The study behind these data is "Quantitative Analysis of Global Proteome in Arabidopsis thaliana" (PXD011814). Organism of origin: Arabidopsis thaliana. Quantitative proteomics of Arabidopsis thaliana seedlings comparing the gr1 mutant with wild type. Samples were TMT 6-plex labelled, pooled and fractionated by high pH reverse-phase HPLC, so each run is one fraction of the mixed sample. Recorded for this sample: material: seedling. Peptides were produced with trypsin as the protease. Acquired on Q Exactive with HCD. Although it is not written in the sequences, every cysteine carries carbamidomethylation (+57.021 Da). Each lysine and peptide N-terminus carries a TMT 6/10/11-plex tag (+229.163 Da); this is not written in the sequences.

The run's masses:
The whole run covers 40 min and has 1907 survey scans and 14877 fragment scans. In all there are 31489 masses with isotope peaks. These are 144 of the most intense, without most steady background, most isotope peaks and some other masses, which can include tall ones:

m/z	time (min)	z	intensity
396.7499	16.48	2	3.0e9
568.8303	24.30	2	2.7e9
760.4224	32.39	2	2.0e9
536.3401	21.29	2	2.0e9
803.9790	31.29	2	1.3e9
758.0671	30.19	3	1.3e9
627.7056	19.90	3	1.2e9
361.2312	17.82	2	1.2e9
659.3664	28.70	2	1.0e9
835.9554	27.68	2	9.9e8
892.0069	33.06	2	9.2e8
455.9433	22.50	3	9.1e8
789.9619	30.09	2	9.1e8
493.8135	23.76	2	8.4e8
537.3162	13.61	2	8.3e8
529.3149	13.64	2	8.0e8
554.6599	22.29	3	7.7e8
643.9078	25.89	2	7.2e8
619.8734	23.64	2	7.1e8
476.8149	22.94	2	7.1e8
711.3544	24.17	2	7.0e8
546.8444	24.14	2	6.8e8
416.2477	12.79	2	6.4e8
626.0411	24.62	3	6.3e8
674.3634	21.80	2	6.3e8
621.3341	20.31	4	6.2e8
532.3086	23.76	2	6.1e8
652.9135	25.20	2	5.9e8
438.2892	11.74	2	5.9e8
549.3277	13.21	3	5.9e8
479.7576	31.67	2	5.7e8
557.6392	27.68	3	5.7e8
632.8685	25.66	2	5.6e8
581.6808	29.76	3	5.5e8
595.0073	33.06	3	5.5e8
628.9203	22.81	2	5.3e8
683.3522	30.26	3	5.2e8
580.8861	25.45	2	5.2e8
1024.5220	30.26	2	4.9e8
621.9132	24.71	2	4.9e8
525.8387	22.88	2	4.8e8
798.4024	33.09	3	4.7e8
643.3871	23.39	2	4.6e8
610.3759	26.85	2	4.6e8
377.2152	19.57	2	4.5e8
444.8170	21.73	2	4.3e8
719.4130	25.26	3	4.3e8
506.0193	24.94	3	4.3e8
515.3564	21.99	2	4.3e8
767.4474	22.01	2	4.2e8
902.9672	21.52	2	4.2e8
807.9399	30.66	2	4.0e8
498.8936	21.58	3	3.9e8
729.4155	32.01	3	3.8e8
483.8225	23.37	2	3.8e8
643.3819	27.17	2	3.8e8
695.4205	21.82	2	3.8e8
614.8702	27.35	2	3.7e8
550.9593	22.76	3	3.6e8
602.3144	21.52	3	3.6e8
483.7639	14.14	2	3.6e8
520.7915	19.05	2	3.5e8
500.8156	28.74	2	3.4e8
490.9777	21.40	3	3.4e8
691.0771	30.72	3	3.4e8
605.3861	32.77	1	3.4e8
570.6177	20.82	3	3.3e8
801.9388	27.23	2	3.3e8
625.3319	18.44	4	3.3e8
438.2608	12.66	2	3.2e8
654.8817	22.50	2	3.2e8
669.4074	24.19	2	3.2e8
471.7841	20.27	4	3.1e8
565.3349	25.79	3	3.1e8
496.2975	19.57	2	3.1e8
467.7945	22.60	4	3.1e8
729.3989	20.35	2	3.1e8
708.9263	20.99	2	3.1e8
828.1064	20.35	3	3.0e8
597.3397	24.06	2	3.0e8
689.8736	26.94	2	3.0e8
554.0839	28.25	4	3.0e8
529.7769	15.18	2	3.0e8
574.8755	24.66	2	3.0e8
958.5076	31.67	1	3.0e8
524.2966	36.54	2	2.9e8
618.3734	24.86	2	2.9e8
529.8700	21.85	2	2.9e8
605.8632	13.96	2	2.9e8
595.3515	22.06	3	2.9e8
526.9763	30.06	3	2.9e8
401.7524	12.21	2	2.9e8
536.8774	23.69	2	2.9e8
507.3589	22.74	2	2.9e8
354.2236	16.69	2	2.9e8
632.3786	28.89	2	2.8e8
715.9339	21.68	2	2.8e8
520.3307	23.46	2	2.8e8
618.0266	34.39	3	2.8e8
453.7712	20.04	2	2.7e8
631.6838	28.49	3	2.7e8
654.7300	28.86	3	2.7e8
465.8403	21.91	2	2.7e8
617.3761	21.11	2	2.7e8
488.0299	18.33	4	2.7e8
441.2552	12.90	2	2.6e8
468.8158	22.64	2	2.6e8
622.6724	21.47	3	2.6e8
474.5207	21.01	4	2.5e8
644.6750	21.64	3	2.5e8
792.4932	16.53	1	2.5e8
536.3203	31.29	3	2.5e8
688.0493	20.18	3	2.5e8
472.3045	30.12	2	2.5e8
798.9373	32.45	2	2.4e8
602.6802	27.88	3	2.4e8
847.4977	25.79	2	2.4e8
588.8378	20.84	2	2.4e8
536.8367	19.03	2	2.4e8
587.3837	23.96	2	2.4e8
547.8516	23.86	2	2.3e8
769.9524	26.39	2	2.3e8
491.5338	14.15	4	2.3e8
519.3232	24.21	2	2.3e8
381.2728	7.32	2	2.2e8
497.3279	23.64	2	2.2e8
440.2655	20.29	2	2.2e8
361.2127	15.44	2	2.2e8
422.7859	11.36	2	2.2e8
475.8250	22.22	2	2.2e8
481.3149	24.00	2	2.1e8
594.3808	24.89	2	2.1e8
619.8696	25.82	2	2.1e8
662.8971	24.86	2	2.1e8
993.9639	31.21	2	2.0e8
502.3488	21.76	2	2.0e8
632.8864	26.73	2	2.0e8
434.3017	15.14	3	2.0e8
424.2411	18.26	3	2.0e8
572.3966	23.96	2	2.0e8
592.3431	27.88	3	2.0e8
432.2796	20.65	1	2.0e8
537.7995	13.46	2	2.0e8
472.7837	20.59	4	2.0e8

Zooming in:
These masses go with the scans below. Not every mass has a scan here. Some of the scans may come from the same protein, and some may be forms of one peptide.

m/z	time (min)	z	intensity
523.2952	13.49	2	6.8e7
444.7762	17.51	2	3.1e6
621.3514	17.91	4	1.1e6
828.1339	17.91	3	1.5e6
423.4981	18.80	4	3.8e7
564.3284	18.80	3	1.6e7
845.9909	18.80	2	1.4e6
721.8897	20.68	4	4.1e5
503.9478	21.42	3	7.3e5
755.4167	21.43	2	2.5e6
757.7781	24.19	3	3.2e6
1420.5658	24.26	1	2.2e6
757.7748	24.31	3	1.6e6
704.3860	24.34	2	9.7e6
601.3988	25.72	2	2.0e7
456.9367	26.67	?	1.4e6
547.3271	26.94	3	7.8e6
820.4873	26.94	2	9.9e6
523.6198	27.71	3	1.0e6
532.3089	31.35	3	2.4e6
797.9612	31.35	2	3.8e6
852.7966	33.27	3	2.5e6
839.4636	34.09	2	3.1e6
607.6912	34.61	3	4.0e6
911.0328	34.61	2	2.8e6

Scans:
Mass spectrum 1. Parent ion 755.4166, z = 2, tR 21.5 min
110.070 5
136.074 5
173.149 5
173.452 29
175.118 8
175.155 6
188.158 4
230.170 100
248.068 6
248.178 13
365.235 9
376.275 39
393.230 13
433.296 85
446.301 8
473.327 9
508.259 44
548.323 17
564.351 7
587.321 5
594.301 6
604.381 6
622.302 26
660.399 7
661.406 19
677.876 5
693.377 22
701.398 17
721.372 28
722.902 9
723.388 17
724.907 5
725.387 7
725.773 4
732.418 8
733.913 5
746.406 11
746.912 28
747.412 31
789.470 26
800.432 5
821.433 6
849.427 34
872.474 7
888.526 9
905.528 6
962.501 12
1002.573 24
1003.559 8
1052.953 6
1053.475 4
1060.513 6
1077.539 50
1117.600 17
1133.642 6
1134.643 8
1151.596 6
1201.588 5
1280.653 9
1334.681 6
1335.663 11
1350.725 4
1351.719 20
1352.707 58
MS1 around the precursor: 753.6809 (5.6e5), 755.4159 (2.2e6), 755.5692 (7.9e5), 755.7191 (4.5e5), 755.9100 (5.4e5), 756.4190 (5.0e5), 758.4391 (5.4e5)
Fragment assignments: 376.275 y1+; 433.296 y2+; 548.323 y3+; 661.406 y4+; 789.470 y5+; 888.526 y6+; 1002.573 y7+; 1117.600 y8+; 393.230 b1+; 508.259 b2+; 622.302 b3+; 721.372 b4+; 849.427 b5+; 1077.539 b7+; 1060.513 b7-NH3+; 365.235 a1+; 594.301 a3+; 693.377 a4+; 821.433 a5+; 746.406 precursor-H2O++; 136.074 Y immonium; 230.170 whole tag
Best candidate: YN(deam)NVQLDGK (good) / YNDVQLDGK (speculative)
More than one sequence is compatible with the scan.
From: THO complex subunit 4B (ALY2, Q8L719)

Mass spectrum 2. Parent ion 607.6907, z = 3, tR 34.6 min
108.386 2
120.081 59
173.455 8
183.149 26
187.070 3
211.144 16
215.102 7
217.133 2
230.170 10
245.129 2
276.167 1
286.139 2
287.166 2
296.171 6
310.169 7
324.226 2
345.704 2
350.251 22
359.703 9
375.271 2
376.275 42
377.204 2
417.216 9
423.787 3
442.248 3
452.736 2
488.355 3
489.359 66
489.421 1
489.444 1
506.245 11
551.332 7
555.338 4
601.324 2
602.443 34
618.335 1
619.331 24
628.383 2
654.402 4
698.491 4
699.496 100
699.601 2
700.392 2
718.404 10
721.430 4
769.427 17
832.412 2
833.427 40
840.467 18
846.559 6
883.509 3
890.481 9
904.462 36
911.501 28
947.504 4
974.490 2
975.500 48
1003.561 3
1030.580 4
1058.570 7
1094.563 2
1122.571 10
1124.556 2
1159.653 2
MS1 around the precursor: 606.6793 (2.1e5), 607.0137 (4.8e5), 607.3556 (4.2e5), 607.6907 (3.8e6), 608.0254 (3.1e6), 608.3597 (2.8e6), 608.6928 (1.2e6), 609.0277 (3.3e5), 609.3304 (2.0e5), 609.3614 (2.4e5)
Fragment assignments: 376.275 y1+; 489.359 y2+; 602.443 y3+; 699.496 y4+; 350.251 y4++; 846.559 y5+; 423.787 y5++; 377.204 b1+; 506.245 b2+; 619.331 b3+; 718.404 b4+; 833.427 b5+; 904.462 b6+; 975.500 b7+; 1122.571 b8+; 442.248 b2-CH4SO+; 601.324 b3-H2O+; 654.402 b4-CH4SO+; 700.392 b4-H2O+; 769.427 b5-CH4SO+; 840.467 b6-CH4SO+; 911.501 b7-CH4SO+; 1058.570 b8-CH4SO+; 947.504 a7+; 183.149 internal PL-CO; 187.070 internal DA; 211.144 internal PL; 215.102 internal VD; 217.133 internal FP-CO; 245.129 internal FP; 286.139 internal VDA; 324.226 internal PLL; 120.081 F immonium; 230.170 whole tag
Best candidate: M(ox)ELVDAAFPLLK (firm)
From: Malate dehydrogenase 2, cytoplasmic (MDH2, P57106)

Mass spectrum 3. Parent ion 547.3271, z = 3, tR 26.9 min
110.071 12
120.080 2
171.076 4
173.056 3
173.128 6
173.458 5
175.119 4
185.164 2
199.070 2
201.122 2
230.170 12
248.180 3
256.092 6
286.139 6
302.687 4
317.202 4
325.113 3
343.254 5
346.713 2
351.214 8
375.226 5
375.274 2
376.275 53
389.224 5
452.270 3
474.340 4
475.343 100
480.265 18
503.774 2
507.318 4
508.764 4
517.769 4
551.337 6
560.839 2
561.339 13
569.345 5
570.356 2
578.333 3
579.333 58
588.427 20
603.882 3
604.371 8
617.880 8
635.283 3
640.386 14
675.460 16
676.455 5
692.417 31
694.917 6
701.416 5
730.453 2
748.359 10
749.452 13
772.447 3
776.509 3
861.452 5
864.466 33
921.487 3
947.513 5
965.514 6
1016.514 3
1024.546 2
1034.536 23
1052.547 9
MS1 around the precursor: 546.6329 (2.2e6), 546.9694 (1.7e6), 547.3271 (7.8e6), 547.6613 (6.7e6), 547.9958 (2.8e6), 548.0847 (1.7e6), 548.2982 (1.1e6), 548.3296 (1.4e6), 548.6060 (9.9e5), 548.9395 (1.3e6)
Fragment assignments: 376.275 y1+; 475.343 y2+; 588.427 y3+; 675.460 y4+; 776.509 y5+; 317.202 b1+; 480.265 b2+; 579.333 b3+; 692.417 b4+; 864.466 b6+; 965.514 b7+; 1052.547 b8+; 1034.536 b8-H2O+; 452.270 a2+; 551.337 a3+; 1024.546 a8+; 173.056 internal GD; 173.128 internal SI-CO; 201.122 internal SI; 286.139 internal LGD; 230.170 whole tag
Best candidate: SYVLGDTSIVK (firm)
From: Diphosphomevalonate decarboxylase MVD1, peroxisomal (MVD1, O23722)
Further peaks fit a co-eluting peptide: IPEAHILEMAER [z=3] - 175.119 y1+; 569.345 b3+; 635.283 y5+; 640.386 b4+; 861.452 y7+

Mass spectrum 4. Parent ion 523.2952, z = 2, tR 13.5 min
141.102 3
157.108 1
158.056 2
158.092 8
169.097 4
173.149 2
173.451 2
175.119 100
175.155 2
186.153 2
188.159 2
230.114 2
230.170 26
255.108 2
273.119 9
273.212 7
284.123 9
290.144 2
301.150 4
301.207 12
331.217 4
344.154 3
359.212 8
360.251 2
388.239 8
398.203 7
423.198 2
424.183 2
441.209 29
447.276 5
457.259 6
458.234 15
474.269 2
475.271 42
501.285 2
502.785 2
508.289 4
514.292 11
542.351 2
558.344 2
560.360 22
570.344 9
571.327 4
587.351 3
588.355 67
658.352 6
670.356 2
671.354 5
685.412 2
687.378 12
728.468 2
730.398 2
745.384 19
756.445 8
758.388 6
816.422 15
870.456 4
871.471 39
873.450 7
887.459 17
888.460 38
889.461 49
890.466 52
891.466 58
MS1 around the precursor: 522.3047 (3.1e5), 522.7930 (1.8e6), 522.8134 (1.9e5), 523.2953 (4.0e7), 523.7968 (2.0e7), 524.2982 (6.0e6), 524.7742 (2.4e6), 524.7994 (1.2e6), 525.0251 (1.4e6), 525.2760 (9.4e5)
Fragment assignments: -
Best candidate: unassigned

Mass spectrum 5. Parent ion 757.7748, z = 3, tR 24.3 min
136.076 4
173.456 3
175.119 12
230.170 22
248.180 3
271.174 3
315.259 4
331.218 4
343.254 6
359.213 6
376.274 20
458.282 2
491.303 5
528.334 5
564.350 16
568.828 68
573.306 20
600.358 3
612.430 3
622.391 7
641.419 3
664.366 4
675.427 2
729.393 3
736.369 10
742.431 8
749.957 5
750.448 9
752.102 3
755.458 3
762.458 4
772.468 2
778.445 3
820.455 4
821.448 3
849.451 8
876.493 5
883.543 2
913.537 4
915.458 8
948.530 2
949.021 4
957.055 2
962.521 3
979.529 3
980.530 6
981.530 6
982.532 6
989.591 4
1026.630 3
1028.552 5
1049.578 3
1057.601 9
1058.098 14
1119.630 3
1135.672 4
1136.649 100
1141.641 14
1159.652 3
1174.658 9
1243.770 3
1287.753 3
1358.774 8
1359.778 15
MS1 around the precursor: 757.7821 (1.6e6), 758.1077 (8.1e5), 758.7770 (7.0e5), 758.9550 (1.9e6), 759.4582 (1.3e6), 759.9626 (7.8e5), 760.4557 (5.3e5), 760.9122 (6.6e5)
Fragment assignments: 376.274 y1+; 491.303 y2+; 1243.770 y7+; 622.391 y7++; 957.055 y14++; 359.213 b1+; 600.358 b4+; 729.393 b5+; 915.458 b7+; 1028.552 b8+; 948.530 b14++; 331.218 a1+; 752.102 precursor-NH3+++; 230.170 whole tag
Best candidate: EAGLEGELPQGIKDK (good)
From: Diphosphomevalonate decarboxylase MVD1, peroxisomal (MVD1, O23722)

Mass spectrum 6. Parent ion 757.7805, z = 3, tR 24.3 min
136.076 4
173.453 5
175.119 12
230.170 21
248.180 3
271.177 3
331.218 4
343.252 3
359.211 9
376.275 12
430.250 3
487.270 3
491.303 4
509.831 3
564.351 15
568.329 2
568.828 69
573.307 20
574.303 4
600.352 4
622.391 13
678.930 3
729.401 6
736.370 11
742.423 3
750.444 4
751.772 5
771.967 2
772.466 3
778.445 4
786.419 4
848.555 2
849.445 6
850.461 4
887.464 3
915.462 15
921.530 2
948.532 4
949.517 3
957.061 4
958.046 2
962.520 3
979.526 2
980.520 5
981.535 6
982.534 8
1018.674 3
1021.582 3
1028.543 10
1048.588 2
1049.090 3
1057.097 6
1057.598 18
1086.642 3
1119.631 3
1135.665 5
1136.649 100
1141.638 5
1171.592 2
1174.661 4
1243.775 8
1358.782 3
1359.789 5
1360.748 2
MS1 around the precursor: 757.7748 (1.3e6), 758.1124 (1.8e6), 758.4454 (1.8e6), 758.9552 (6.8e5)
The same precursor as scan 5 and at about the same time. Shared peaks include scan 5's b7+, b8+, b14++, y1+, y2+, y7+, y7++ and y14++.
Fragment assignments: 376.275 y1+; 491.303 y2+; 848.555 y3+; 1018.674 y5+; 509.831 y5++; 1243.775 y7+; 622.391 y7++; 678.930 y8++; 771.967 y10++; 921.530 y13++; 957.061 y14++; 359.211 b1+; 430.250 b2+; 487.270 b3+; 600.352 b4+; 729.401 b5+; 786.419 b6+; 915.462 b7+; 1028.543 b8+; 948.532 b14++; 331.218 a1+; 887.464 a7+; 751.772 precursor-H2O+++; 230.170 whole tag; 772.466 y10++ isotope
Best candidate: EAGLEGELPQGIKDK (good)
From: Diphosphomevalonate decarboxylase MVD1, peroxisomal (MVD1, O23722)

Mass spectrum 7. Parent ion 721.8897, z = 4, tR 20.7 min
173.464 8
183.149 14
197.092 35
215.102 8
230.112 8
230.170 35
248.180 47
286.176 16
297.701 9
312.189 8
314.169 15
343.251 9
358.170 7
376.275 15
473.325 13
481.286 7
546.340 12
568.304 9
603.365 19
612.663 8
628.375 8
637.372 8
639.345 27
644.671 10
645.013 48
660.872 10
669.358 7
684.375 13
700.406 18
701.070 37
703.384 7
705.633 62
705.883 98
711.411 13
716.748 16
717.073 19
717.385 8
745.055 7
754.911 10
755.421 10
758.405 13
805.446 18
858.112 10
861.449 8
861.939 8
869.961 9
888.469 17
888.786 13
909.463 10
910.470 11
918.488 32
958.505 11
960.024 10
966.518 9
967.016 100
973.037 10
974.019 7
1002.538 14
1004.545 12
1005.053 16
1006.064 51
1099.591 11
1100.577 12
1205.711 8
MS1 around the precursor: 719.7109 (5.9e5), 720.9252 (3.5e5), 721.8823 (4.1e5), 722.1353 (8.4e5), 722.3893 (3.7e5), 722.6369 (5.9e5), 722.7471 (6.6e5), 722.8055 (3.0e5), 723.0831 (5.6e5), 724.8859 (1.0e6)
Fragment assignments: -
Best candidate: none found

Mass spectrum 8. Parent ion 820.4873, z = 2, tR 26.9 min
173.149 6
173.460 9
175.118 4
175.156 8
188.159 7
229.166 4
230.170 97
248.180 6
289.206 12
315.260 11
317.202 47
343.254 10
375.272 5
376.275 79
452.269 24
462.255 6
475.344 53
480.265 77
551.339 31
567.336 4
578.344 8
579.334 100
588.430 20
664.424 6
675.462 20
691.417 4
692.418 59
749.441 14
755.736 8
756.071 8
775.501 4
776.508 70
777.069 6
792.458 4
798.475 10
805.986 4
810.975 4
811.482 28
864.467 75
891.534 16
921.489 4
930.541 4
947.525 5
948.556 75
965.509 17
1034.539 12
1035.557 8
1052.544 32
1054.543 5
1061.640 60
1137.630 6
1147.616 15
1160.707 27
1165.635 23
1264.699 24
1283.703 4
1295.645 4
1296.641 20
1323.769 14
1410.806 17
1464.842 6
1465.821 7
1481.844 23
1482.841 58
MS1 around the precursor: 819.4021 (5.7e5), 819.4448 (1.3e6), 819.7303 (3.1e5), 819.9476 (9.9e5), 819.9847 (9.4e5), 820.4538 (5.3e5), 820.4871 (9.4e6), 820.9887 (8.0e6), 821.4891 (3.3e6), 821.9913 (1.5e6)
The same neutral mass as scan 3, in a different charge state and at about the same time. Shared peaks include that scan's b6+, b7+, b8+, y1+, y2+, y3+, y4+ and y5+.
Fragment assignments: 376.275 y1+; 475.344 y2+; 588.430 y3+; 675.462 y4+; 776.508 y5+; 891.534 y6+; 948.556 y7+; 1061.640 y8+; 1160.707 y9+; 1323.769 y10+; 317.202 b1+; 480.265 b2+; 579.334 b3+; 692.418 b4+; 749.441 b5+; 864.467 b6+; 965.509 b7+; 1052.544 b8+; 1165.635 b9+; 1264.699 b10+; 930.541 y7-H2O+; 462.255 b2-H2O+; 1034.539 b8-H2O+; 1147.616 b9-H2O+; 289.206 a1+; 452.269 a2+; 551.339 a3+; 664.424 a4+; 1137.630 a9+; 811.482 precursor-H2O++; 230.170 whole tag
Best candidate: SYVLGDTSIVK (firm)
From: Diphosphomevalonate decarboxylase MVD1, peroxisomal (MVD1, O23722)

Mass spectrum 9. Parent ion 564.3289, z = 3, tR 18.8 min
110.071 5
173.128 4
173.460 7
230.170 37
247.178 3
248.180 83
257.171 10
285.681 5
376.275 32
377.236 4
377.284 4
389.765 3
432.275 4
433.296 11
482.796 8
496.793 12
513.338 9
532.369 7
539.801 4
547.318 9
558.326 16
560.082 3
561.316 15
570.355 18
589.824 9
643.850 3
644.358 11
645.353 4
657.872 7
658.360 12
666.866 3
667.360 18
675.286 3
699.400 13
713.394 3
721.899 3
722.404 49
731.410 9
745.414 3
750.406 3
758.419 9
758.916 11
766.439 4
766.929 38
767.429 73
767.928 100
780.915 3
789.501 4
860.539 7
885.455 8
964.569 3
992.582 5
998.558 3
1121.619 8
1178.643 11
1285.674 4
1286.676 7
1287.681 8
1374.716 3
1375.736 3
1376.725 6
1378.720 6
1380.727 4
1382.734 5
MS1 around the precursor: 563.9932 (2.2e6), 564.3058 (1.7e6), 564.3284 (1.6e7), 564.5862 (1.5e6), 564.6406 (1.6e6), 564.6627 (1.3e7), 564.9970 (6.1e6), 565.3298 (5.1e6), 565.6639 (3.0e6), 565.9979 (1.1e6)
Fragment assignments: 376.275 y1+; 513.338 y2+; 257.171 y2++; 570.355 y3+; 285.681 y3++; 699.400 y4+; 432.275 b3++; 992.582 b4+; 496.793 b4++; 1121.619 b5+; 561.316 b5++; 1178.643 b6+; 589.824 b6++; 658.360 b7++; 558.326 precursor-H2O+++; 110.071 H immonium; 230.170 whole tag
Best candidate: M(diox)LKEEGHK (good)
From: Alpha/beta-Hydrolases superfamily protein (MAB16.20, F4K2Y3)

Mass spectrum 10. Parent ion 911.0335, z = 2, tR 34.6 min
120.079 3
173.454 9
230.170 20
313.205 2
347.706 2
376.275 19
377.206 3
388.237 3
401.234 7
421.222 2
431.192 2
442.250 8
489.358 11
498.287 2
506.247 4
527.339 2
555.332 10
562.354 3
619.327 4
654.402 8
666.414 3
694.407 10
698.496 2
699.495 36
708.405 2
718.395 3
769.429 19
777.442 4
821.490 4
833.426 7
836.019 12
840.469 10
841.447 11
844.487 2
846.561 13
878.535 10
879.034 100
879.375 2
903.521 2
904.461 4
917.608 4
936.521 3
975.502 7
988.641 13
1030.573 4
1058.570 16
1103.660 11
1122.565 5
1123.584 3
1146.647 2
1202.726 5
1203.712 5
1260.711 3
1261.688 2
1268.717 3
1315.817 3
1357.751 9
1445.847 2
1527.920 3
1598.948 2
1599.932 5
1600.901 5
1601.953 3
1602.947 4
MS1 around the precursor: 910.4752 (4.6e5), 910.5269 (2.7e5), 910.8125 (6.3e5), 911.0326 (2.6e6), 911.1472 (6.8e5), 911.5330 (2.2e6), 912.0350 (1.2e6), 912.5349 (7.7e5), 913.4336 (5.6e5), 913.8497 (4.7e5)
Same neutral mass as scan 2, at another charge and at about the same time. The peaks in common include scan 2's b5+, b6+, b7+, b8+, y1+, y2+, y4+ and y5+.
Fragment assignments: 376.275 y1+; 489.358 y2+; 699.495 y4+; 846.561 y5+; 917.608 y6+; 988.641 y7+; 1103.660 y8+; 1202.726 y9+; 1315.817 y10+; 377.206 b1+; 506.247 b2+; 619.327 b3+; 718.395 b4+; 833.426 b5+; 904.461 b6+; 975.502 b7+; 1122.565 b8+; 442.250 b2-CH4SO+; 555.332 b3-CH4SO+; 654.402 b4-CH4SO+; 769.429 b5-CH4SO+; 840.469 b6-CH4SO+; 1058.570 b8-CH4SO+; 879.034 precursor-CH4SO++; 120.079 F immonium; 230.170 whole tag
Best candidate: M(ox)ELVDAAFPLLK (firm)
From: Malate dehydrogenase 2, cytoplasmic (MDH2, P57106)

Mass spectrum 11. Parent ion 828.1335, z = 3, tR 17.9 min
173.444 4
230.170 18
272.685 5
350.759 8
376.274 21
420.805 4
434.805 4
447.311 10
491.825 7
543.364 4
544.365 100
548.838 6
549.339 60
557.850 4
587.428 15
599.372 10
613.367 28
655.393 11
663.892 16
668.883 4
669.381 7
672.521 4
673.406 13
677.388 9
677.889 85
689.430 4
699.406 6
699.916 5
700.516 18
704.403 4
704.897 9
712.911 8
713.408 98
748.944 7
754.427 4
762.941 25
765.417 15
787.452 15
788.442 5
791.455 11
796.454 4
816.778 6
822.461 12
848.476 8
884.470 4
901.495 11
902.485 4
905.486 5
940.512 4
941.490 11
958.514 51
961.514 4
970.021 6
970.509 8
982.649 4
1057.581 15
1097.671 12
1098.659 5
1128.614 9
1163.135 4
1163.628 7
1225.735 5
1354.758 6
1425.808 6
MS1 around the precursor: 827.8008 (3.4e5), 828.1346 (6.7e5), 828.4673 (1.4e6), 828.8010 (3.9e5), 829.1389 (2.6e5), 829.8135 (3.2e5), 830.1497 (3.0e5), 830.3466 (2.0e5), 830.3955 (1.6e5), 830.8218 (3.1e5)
Fragment assignments: 376.274 y1+; 447.311 y2+; 544.365 y3+; 272.685 y3++; 673.406 y4+; 787.452 y5+; 901.495 y6+; 958.514 y7+; 1057.581 y8+; 1128.614 y9+; 587.428 b1+; 700.516 b2+; 350.759 b2++; 434.805 b4++; 982.649 b5+; 491.825 b5++; 1097.671 b6+; 549.339 b6++; 1225.735 b7+; 613.367 b7++; 1354.758 b8+; 677.889 b8++; 1425.808 b9+; 713.408 b9++; 762.941 b10++; 791.455 b11++; 848.476 b12++; 905.486 b13++; 970.021 b14++; 655.393 y4-H2O+; 884.470 y6-NH3+; 940.512 y7-H2O+; 941.490 y7-NH3+; 668.883 b8-H2O++; 669.381 b8-NH3++; 704.403 b9-H2O++; 704.897 b9-NH3++; 754.427 b10-NH3++; 961.514 b14-NH3++; 672.521 a2+; 822.461 precursor-NH3+++; 230.170 whole tag
Best candidate: KLPANDQEAVGNNEPAK (firm)
From: SAP domain-containing protein (AXX17_At4g45060, A0A178V0X9)

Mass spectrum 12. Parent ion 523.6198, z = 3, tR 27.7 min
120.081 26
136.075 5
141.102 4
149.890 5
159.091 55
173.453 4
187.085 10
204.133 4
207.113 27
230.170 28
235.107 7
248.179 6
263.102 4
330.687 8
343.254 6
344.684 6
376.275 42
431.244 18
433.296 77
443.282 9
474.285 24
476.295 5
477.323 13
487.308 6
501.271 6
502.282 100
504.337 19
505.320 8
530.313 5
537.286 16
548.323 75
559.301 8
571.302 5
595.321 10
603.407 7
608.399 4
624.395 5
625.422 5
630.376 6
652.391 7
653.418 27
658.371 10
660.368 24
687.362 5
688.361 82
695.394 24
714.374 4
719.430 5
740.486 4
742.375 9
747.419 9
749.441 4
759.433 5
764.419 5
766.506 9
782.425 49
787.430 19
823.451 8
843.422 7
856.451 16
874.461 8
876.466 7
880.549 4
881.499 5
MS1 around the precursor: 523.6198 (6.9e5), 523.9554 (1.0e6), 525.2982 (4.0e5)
Fragment assignments: 376.275 y1+; 433.296 y2+; 548.323 y3+; 695.394 y4+; 782.425 y5+; 881.499 y6+; 431.244 b2+; 502.282 b3+; 688.361 b4+; 787.430 b5+; 874.461 b6+; 530.313 y3-H2O+; 764.419 y5-H2O+; 856.451 b6-H2O+; 474.285 a3+; 660.368 a4+; 759.433 a5+; 207.113 internal SF-CO; 235.107 internal SF; 263.102 internal FD; 120.081 F immonium; 159.091 W immonium; 230.170 whole tag
Best candidate: SNAWVSFDGK (firm)
From: NAD kinase 2, chloroplastic (NADK2, Q9C5W3)

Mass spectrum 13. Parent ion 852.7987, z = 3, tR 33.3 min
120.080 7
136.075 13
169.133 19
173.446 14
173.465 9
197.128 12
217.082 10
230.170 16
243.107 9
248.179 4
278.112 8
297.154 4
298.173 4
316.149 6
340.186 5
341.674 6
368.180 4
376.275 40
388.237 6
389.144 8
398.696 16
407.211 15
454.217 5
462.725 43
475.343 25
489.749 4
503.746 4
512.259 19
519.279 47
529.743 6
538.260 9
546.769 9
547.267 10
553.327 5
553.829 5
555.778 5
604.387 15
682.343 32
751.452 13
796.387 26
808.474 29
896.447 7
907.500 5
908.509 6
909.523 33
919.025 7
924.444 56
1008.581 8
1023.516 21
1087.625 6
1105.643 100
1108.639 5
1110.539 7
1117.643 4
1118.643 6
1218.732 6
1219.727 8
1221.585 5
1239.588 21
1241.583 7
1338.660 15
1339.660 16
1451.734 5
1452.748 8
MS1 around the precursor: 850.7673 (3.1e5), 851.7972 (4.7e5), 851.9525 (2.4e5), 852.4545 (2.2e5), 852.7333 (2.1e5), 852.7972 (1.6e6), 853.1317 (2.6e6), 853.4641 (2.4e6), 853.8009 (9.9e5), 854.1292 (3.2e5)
Fragment assignments: 376.275 y1+; 475.343 y2+; 604.387 y3+; 751.452 y4+; 808.474 y5+; 909.523 y6+; 1008.581 y7+; 1105.643 y8+; 553.327 y8++; 1218.732 y9+; 388.237 b2+; 519.279 b3+; 682.343 b4+; 796.387 b5+; 924.444 b6+; 1023.516 b7+; 1110.539 b8+; 1239.588 b9+; 1338.660 b10+; 1451.734 b11+; 1087.625 y8-H2O+; 1221.585 b9-H2O+; 896.447 a6+; 169.133 internal PV-CO; 197.128 internal PV; 217.082 internal SE; 243.107 internal NQ; 278.112 internal YN; 316.149 internal VSE; 120.080 F immonium; 136.075 Y immonium; 230.170 whole tag; 553.829 y8++ isotope; 1219.727 y9+ isotope; 1339.660 b10+ isotope; 1452.748 b11+ isotope
Best candidate: SAMYNQVSEVIPVTGFEVK (firm)
From: SAP domain-containing protein (AXX17_At4g45060, A0A178V0X9)

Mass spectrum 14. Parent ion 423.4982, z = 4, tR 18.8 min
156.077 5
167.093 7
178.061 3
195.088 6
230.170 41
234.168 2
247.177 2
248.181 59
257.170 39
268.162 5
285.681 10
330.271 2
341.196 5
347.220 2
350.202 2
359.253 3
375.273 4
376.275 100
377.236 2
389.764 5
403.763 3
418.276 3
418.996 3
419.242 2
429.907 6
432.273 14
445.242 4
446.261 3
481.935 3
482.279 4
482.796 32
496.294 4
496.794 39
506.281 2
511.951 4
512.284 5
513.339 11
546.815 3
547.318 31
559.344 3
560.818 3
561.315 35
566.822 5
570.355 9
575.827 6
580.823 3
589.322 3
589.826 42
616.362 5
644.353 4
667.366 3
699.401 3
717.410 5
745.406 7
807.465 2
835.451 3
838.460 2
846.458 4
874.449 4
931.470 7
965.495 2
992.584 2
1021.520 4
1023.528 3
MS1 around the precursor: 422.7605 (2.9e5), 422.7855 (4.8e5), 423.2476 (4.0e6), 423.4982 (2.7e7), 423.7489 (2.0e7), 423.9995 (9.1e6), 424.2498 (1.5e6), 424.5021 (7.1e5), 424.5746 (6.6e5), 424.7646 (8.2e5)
Same neutral mass as scan 9, at another charge and at about the same time. Recurring here: that scan's b5++, b6++, y1+, y2+, y2++, y3+, y3++ and y4+.
Fragment assignments: 376.275 y1+; 513.339 y2+; 257.170 y2++; 570.355 y3+; 285.681 y3++; 699.401 y4+; 350.202 y4++; 506.281 b2+; 432.273 b3++; 992.584 b4+; 496.794 b4++; 561.315 b5++; 589.826 b6++; 359.253 y1-NH3+; 341.196 y4-H2O++; 580.823 b6-H2O++; 418.996 precursor-H2O++++; 419.242 precursor-NH3++++; 167.093 internal GH-CO; 195.088 internal GH; 230.170 whole tag
Best candidate: M(diox)LKEEGHK (good)
From: Alpha/beta-Hydrolases superfamily protein (MAB16.20, F4K2Y3)

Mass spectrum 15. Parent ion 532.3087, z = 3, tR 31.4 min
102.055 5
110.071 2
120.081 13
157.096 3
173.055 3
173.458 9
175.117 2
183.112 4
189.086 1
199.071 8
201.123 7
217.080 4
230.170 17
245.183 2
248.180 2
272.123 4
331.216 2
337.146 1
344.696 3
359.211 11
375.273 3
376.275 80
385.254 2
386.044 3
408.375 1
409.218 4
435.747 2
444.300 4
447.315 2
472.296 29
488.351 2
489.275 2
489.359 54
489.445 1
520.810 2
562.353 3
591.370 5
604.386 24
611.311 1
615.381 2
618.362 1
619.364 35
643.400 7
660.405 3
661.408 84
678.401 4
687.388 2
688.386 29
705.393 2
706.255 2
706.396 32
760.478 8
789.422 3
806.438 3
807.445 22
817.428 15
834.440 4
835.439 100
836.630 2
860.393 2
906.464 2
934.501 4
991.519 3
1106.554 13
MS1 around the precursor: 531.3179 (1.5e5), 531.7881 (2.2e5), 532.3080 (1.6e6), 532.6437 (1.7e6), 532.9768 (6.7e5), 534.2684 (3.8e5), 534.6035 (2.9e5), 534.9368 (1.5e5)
Fragment assignments: 376.275 y1+; 489.359 y2+; 245.183 y2++; 604.386 y3+; 661.408 y4+; 760.478 y5+; 359.211 b1+; 472.296 b2+; 619.364 b3+; 706.396 b4+; 835.439 b5+; 934.501 b6+; 991.519 b7+; 1106.554 b8+; 643.400 y4-H2O+; 688.386 b4-H2O+; 817.428 b5-H2O+; 331.216 a1+; 444.300 a2+; 591.370 a3+; 678.401 a4+; 807.445 a5+; 157.096 internal VG; 173.055 internal GD; 189.086 internal SE-CO; 199.071 internal SE-H2O; 217.080 internal SE; 272.123 internal VGD; 102.055 E immonium; 120.081 F immonium; 230.170 whole tag
Best candidate: ELFSEVGDLK (firm)
From: THO complex subunit 4B (ALY2, Q8L719)

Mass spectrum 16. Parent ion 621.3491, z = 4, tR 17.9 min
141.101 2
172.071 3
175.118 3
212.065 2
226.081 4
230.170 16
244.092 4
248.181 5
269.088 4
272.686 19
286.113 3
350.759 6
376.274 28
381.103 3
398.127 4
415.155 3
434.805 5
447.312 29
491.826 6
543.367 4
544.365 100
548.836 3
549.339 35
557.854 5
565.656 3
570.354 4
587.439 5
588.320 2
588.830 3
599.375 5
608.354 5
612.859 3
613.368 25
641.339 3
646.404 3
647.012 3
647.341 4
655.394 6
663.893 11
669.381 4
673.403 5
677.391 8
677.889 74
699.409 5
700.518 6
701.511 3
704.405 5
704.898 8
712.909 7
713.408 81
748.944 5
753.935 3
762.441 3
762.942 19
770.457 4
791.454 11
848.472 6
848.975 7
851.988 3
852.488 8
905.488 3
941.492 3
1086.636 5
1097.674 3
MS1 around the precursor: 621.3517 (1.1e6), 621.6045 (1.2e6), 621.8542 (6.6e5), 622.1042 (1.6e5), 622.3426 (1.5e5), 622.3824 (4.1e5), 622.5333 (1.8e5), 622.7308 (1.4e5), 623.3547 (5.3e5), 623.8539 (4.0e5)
The same neutral mass as scan 11, in a different charge state and at about the same time. Recurring here: scan 11's b11++, b12++, b13++, y1+, y2+, y3+, y3++ and y4+.
Fragment assignments: 376.274 y1+; 447.312 y2+; 544.365 y3+; 272.686 y3++; 673.403 y4+; 700.518 b2+; 350.759 b2++; 434.805 b4++; 491.826 b5++; 1097.674 b6+; 549.339 b6++; 613.368 b7++; 677.889 b8++; 713.408 b9++; 762.942 b10++; 791.454 b11++; 848.472 b12++; 905.488 b13++; 655.394 y4-H2O+; 941.492 y7-NH3+; 669.381 b8-NH3++; 704.405 b9-H2O++; 704.898 b9-NH3++; 753.935 b10-H2O++; 172.071 internal GN; 244.092 internal DQ; 286.113 internal GNN; 415.155 internal GNNE; 230.170 whole tag; 848.975 b12++ isotope
Best candidate: KLPANDQEAVGNNEPAK (firm)
From: SAP domain-containing protein (AXX17_At4g45060, A0A178V0X9)

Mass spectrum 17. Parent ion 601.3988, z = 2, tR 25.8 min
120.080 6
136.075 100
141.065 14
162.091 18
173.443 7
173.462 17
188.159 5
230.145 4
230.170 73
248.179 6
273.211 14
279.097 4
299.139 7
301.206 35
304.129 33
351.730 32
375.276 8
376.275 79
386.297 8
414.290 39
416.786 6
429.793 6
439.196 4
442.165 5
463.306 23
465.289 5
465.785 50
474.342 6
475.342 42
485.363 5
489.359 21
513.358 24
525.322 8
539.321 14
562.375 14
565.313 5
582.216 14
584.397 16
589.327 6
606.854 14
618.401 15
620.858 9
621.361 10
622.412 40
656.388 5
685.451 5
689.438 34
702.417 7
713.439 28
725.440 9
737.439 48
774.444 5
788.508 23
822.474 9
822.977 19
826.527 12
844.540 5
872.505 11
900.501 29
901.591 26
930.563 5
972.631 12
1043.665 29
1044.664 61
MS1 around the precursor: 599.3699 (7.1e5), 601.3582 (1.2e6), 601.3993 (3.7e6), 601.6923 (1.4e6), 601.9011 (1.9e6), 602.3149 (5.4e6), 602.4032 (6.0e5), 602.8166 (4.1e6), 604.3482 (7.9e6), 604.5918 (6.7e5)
Fragment assignments: 376.275 y1+; 489.359 y2+; 618.401 y3+; 689.438 y4+; 788.508 y5+; 901.591 y6+; 301.206 b1+; 414.290 b2+; 513.358 b3+; 584.397 b4+; 713.439 b5+; 826.527 b6+; 273.211 a1+; 386.297 a2+; 485.363 a3+; 230.170 whole tag
Best candidate: ALVAELK (firm)
From: Chaperonin 60 subunit beta 3, chloroplastic (CPN60B3, C0Z361)

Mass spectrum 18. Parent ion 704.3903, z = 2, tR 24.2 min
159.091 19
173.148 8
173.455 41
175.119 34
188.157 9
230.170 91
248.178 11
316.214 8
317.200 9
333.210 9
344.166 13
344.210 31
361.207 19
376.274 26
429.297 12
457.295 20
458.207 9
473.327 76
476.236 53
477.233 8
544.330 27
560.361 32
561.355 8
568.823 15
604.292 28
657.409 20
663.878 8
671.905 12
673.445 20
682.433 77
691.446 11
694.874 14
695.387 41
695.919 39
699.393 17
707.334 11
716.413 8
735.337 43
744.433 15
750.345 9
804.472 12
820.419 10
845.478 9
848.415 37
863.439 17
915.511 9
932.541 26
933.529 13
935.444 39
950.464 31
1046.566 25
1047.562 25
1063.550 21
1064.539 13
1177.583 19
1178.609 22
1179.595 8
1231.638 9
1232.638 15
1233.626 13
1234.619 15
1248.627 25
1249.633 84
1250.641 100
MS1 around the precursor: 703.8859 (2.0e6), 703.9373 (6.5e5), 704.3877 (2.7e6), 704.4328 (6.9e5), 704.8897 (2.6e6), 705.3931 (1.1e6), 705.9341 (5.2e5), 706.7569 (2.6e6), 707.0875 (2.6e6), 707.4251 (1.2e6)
Fragment assignments: 376.274 y1+; 473.327 y2+; 560.361 y3+; 673.445 y4+; 804.472 y5+; 932.541 y6+; 1047.562 y7+; 361.207 b1+; 476.236 b2+; 604.292 b3+; 735.337 b4+; 848.415 b5+; 935.444 b6+; 915.511 y6-NH3+; 333.210 a1+; 707.334 a4+; 820.419 a5+; 695.387 precursor-H2O++; 230.170 whole tag
Best candidate: MDQMLSPK (firm)
From: HPP transmembrane region domain-containing protein (Q8LAK4)
Further peaks fit a co-eluting peptide: NLSISTSNWR [z=2] - 175.119 y1+; 457.295 b2+; 544.330 b3+; 657.409 b4+; 750.345 y6+; 863.439 y7+; 950.464 y8+; 1046.566 b8+; 1063.550 y9+; 1232.638 b9+

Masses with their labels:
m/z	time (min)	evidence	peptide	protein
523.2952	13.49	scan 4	unassigned	-
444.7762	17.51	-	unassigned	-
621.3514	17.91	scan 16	KLPANDQEAVGNNEPAK	SAP domain-containing protein (A0A178V0X9)
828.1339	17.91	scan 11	KLPANDQEAVGNNEPAK	SAP domain-containing protein (A0A178V0X9)
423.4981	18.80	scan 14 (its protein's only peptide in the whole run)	M(diox)LKEEGHK	MAB16.20 (rests on one peptide)
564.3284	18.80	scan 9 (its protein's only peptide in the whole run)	M(diox)LKEEGHK	MAB16.20 (rests on one peptide)
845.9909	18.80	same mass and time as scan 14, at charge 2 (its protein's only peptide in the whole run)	M(diox)LKEEGHK	MAB16.20 (rests on one peptide)
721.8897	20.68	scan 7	unassigned	-
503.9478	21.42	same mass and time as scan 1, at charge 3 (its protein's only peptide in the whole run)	YN(deam)NVQLDGK	ALY2 (rests on one peptide)
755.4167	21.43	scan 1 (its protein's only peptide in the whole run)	YN(deam)NVQLDGK	ALY2 (rests on one peptide)
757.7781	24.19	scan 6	EAGLEGELPQGIKDK	MVD1
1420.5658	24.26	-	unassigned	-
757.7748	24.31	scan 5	EAGLEGELPQGIKDK	MVD1
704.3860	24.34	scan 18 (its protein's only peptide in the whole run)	MDQMLSPK	HPP transmembrane region domain-containing protein (Q8LAK4) (rests on one peptide)
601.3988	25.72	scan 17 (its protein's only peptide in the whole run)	ALVAELK	CPN60B3 (rests on one peptide)
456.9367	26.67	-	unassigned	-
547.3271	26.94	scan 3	SYVLGDTSIVK	MVD1
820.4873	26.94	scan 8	SYVLGDTSIVK	MVD1
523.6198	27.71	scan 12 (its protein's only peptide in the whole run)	SNAWVSFDGK	NADK2 (rests on one peptide)
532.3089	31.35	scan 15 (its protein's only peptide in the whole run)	ELFSEVGDLK	ALY2 (rests on one peptide)
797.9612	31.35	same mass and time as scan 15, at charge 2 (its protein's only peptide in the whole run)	ELFSEVGDLK	ALY2 (rests on one peptide)
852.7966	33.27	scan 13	SAMYNQVSEVIPVTGFEVK	SAP domain-containing protein (A0A178V0X9)
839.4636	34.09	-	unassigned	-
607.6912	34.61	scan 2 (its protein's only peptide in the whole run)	M(ox)ELVDAAFPLLK	MDH2 (rests on one peptide)
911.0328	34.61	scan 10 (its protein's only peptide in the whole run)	M(ox)ELVDAAFPLLK	MDH2 (rests on one peptide)

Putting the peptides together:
- Scans 1 and 15: 2 peptides of THO complex subunit 4B (ALY2, Q8L719). These scans cover residues 126-135 and 168-176 of its 292 residues.
- Scans 3, 5, 6 and 8: 2 peptides of Diphosphomevalonate decarboxylase MVD1, peroxisomal (MVD1, O23722). These scans cover residues 346-371 of its 412 residues.
- Scans 11, 13 and 16: 2 peptides of SAP domain-containing protein (AXX17_At4g45060, A0A178V0X9). These scans cover residues 208-226 and 380-396 of its 635 residues.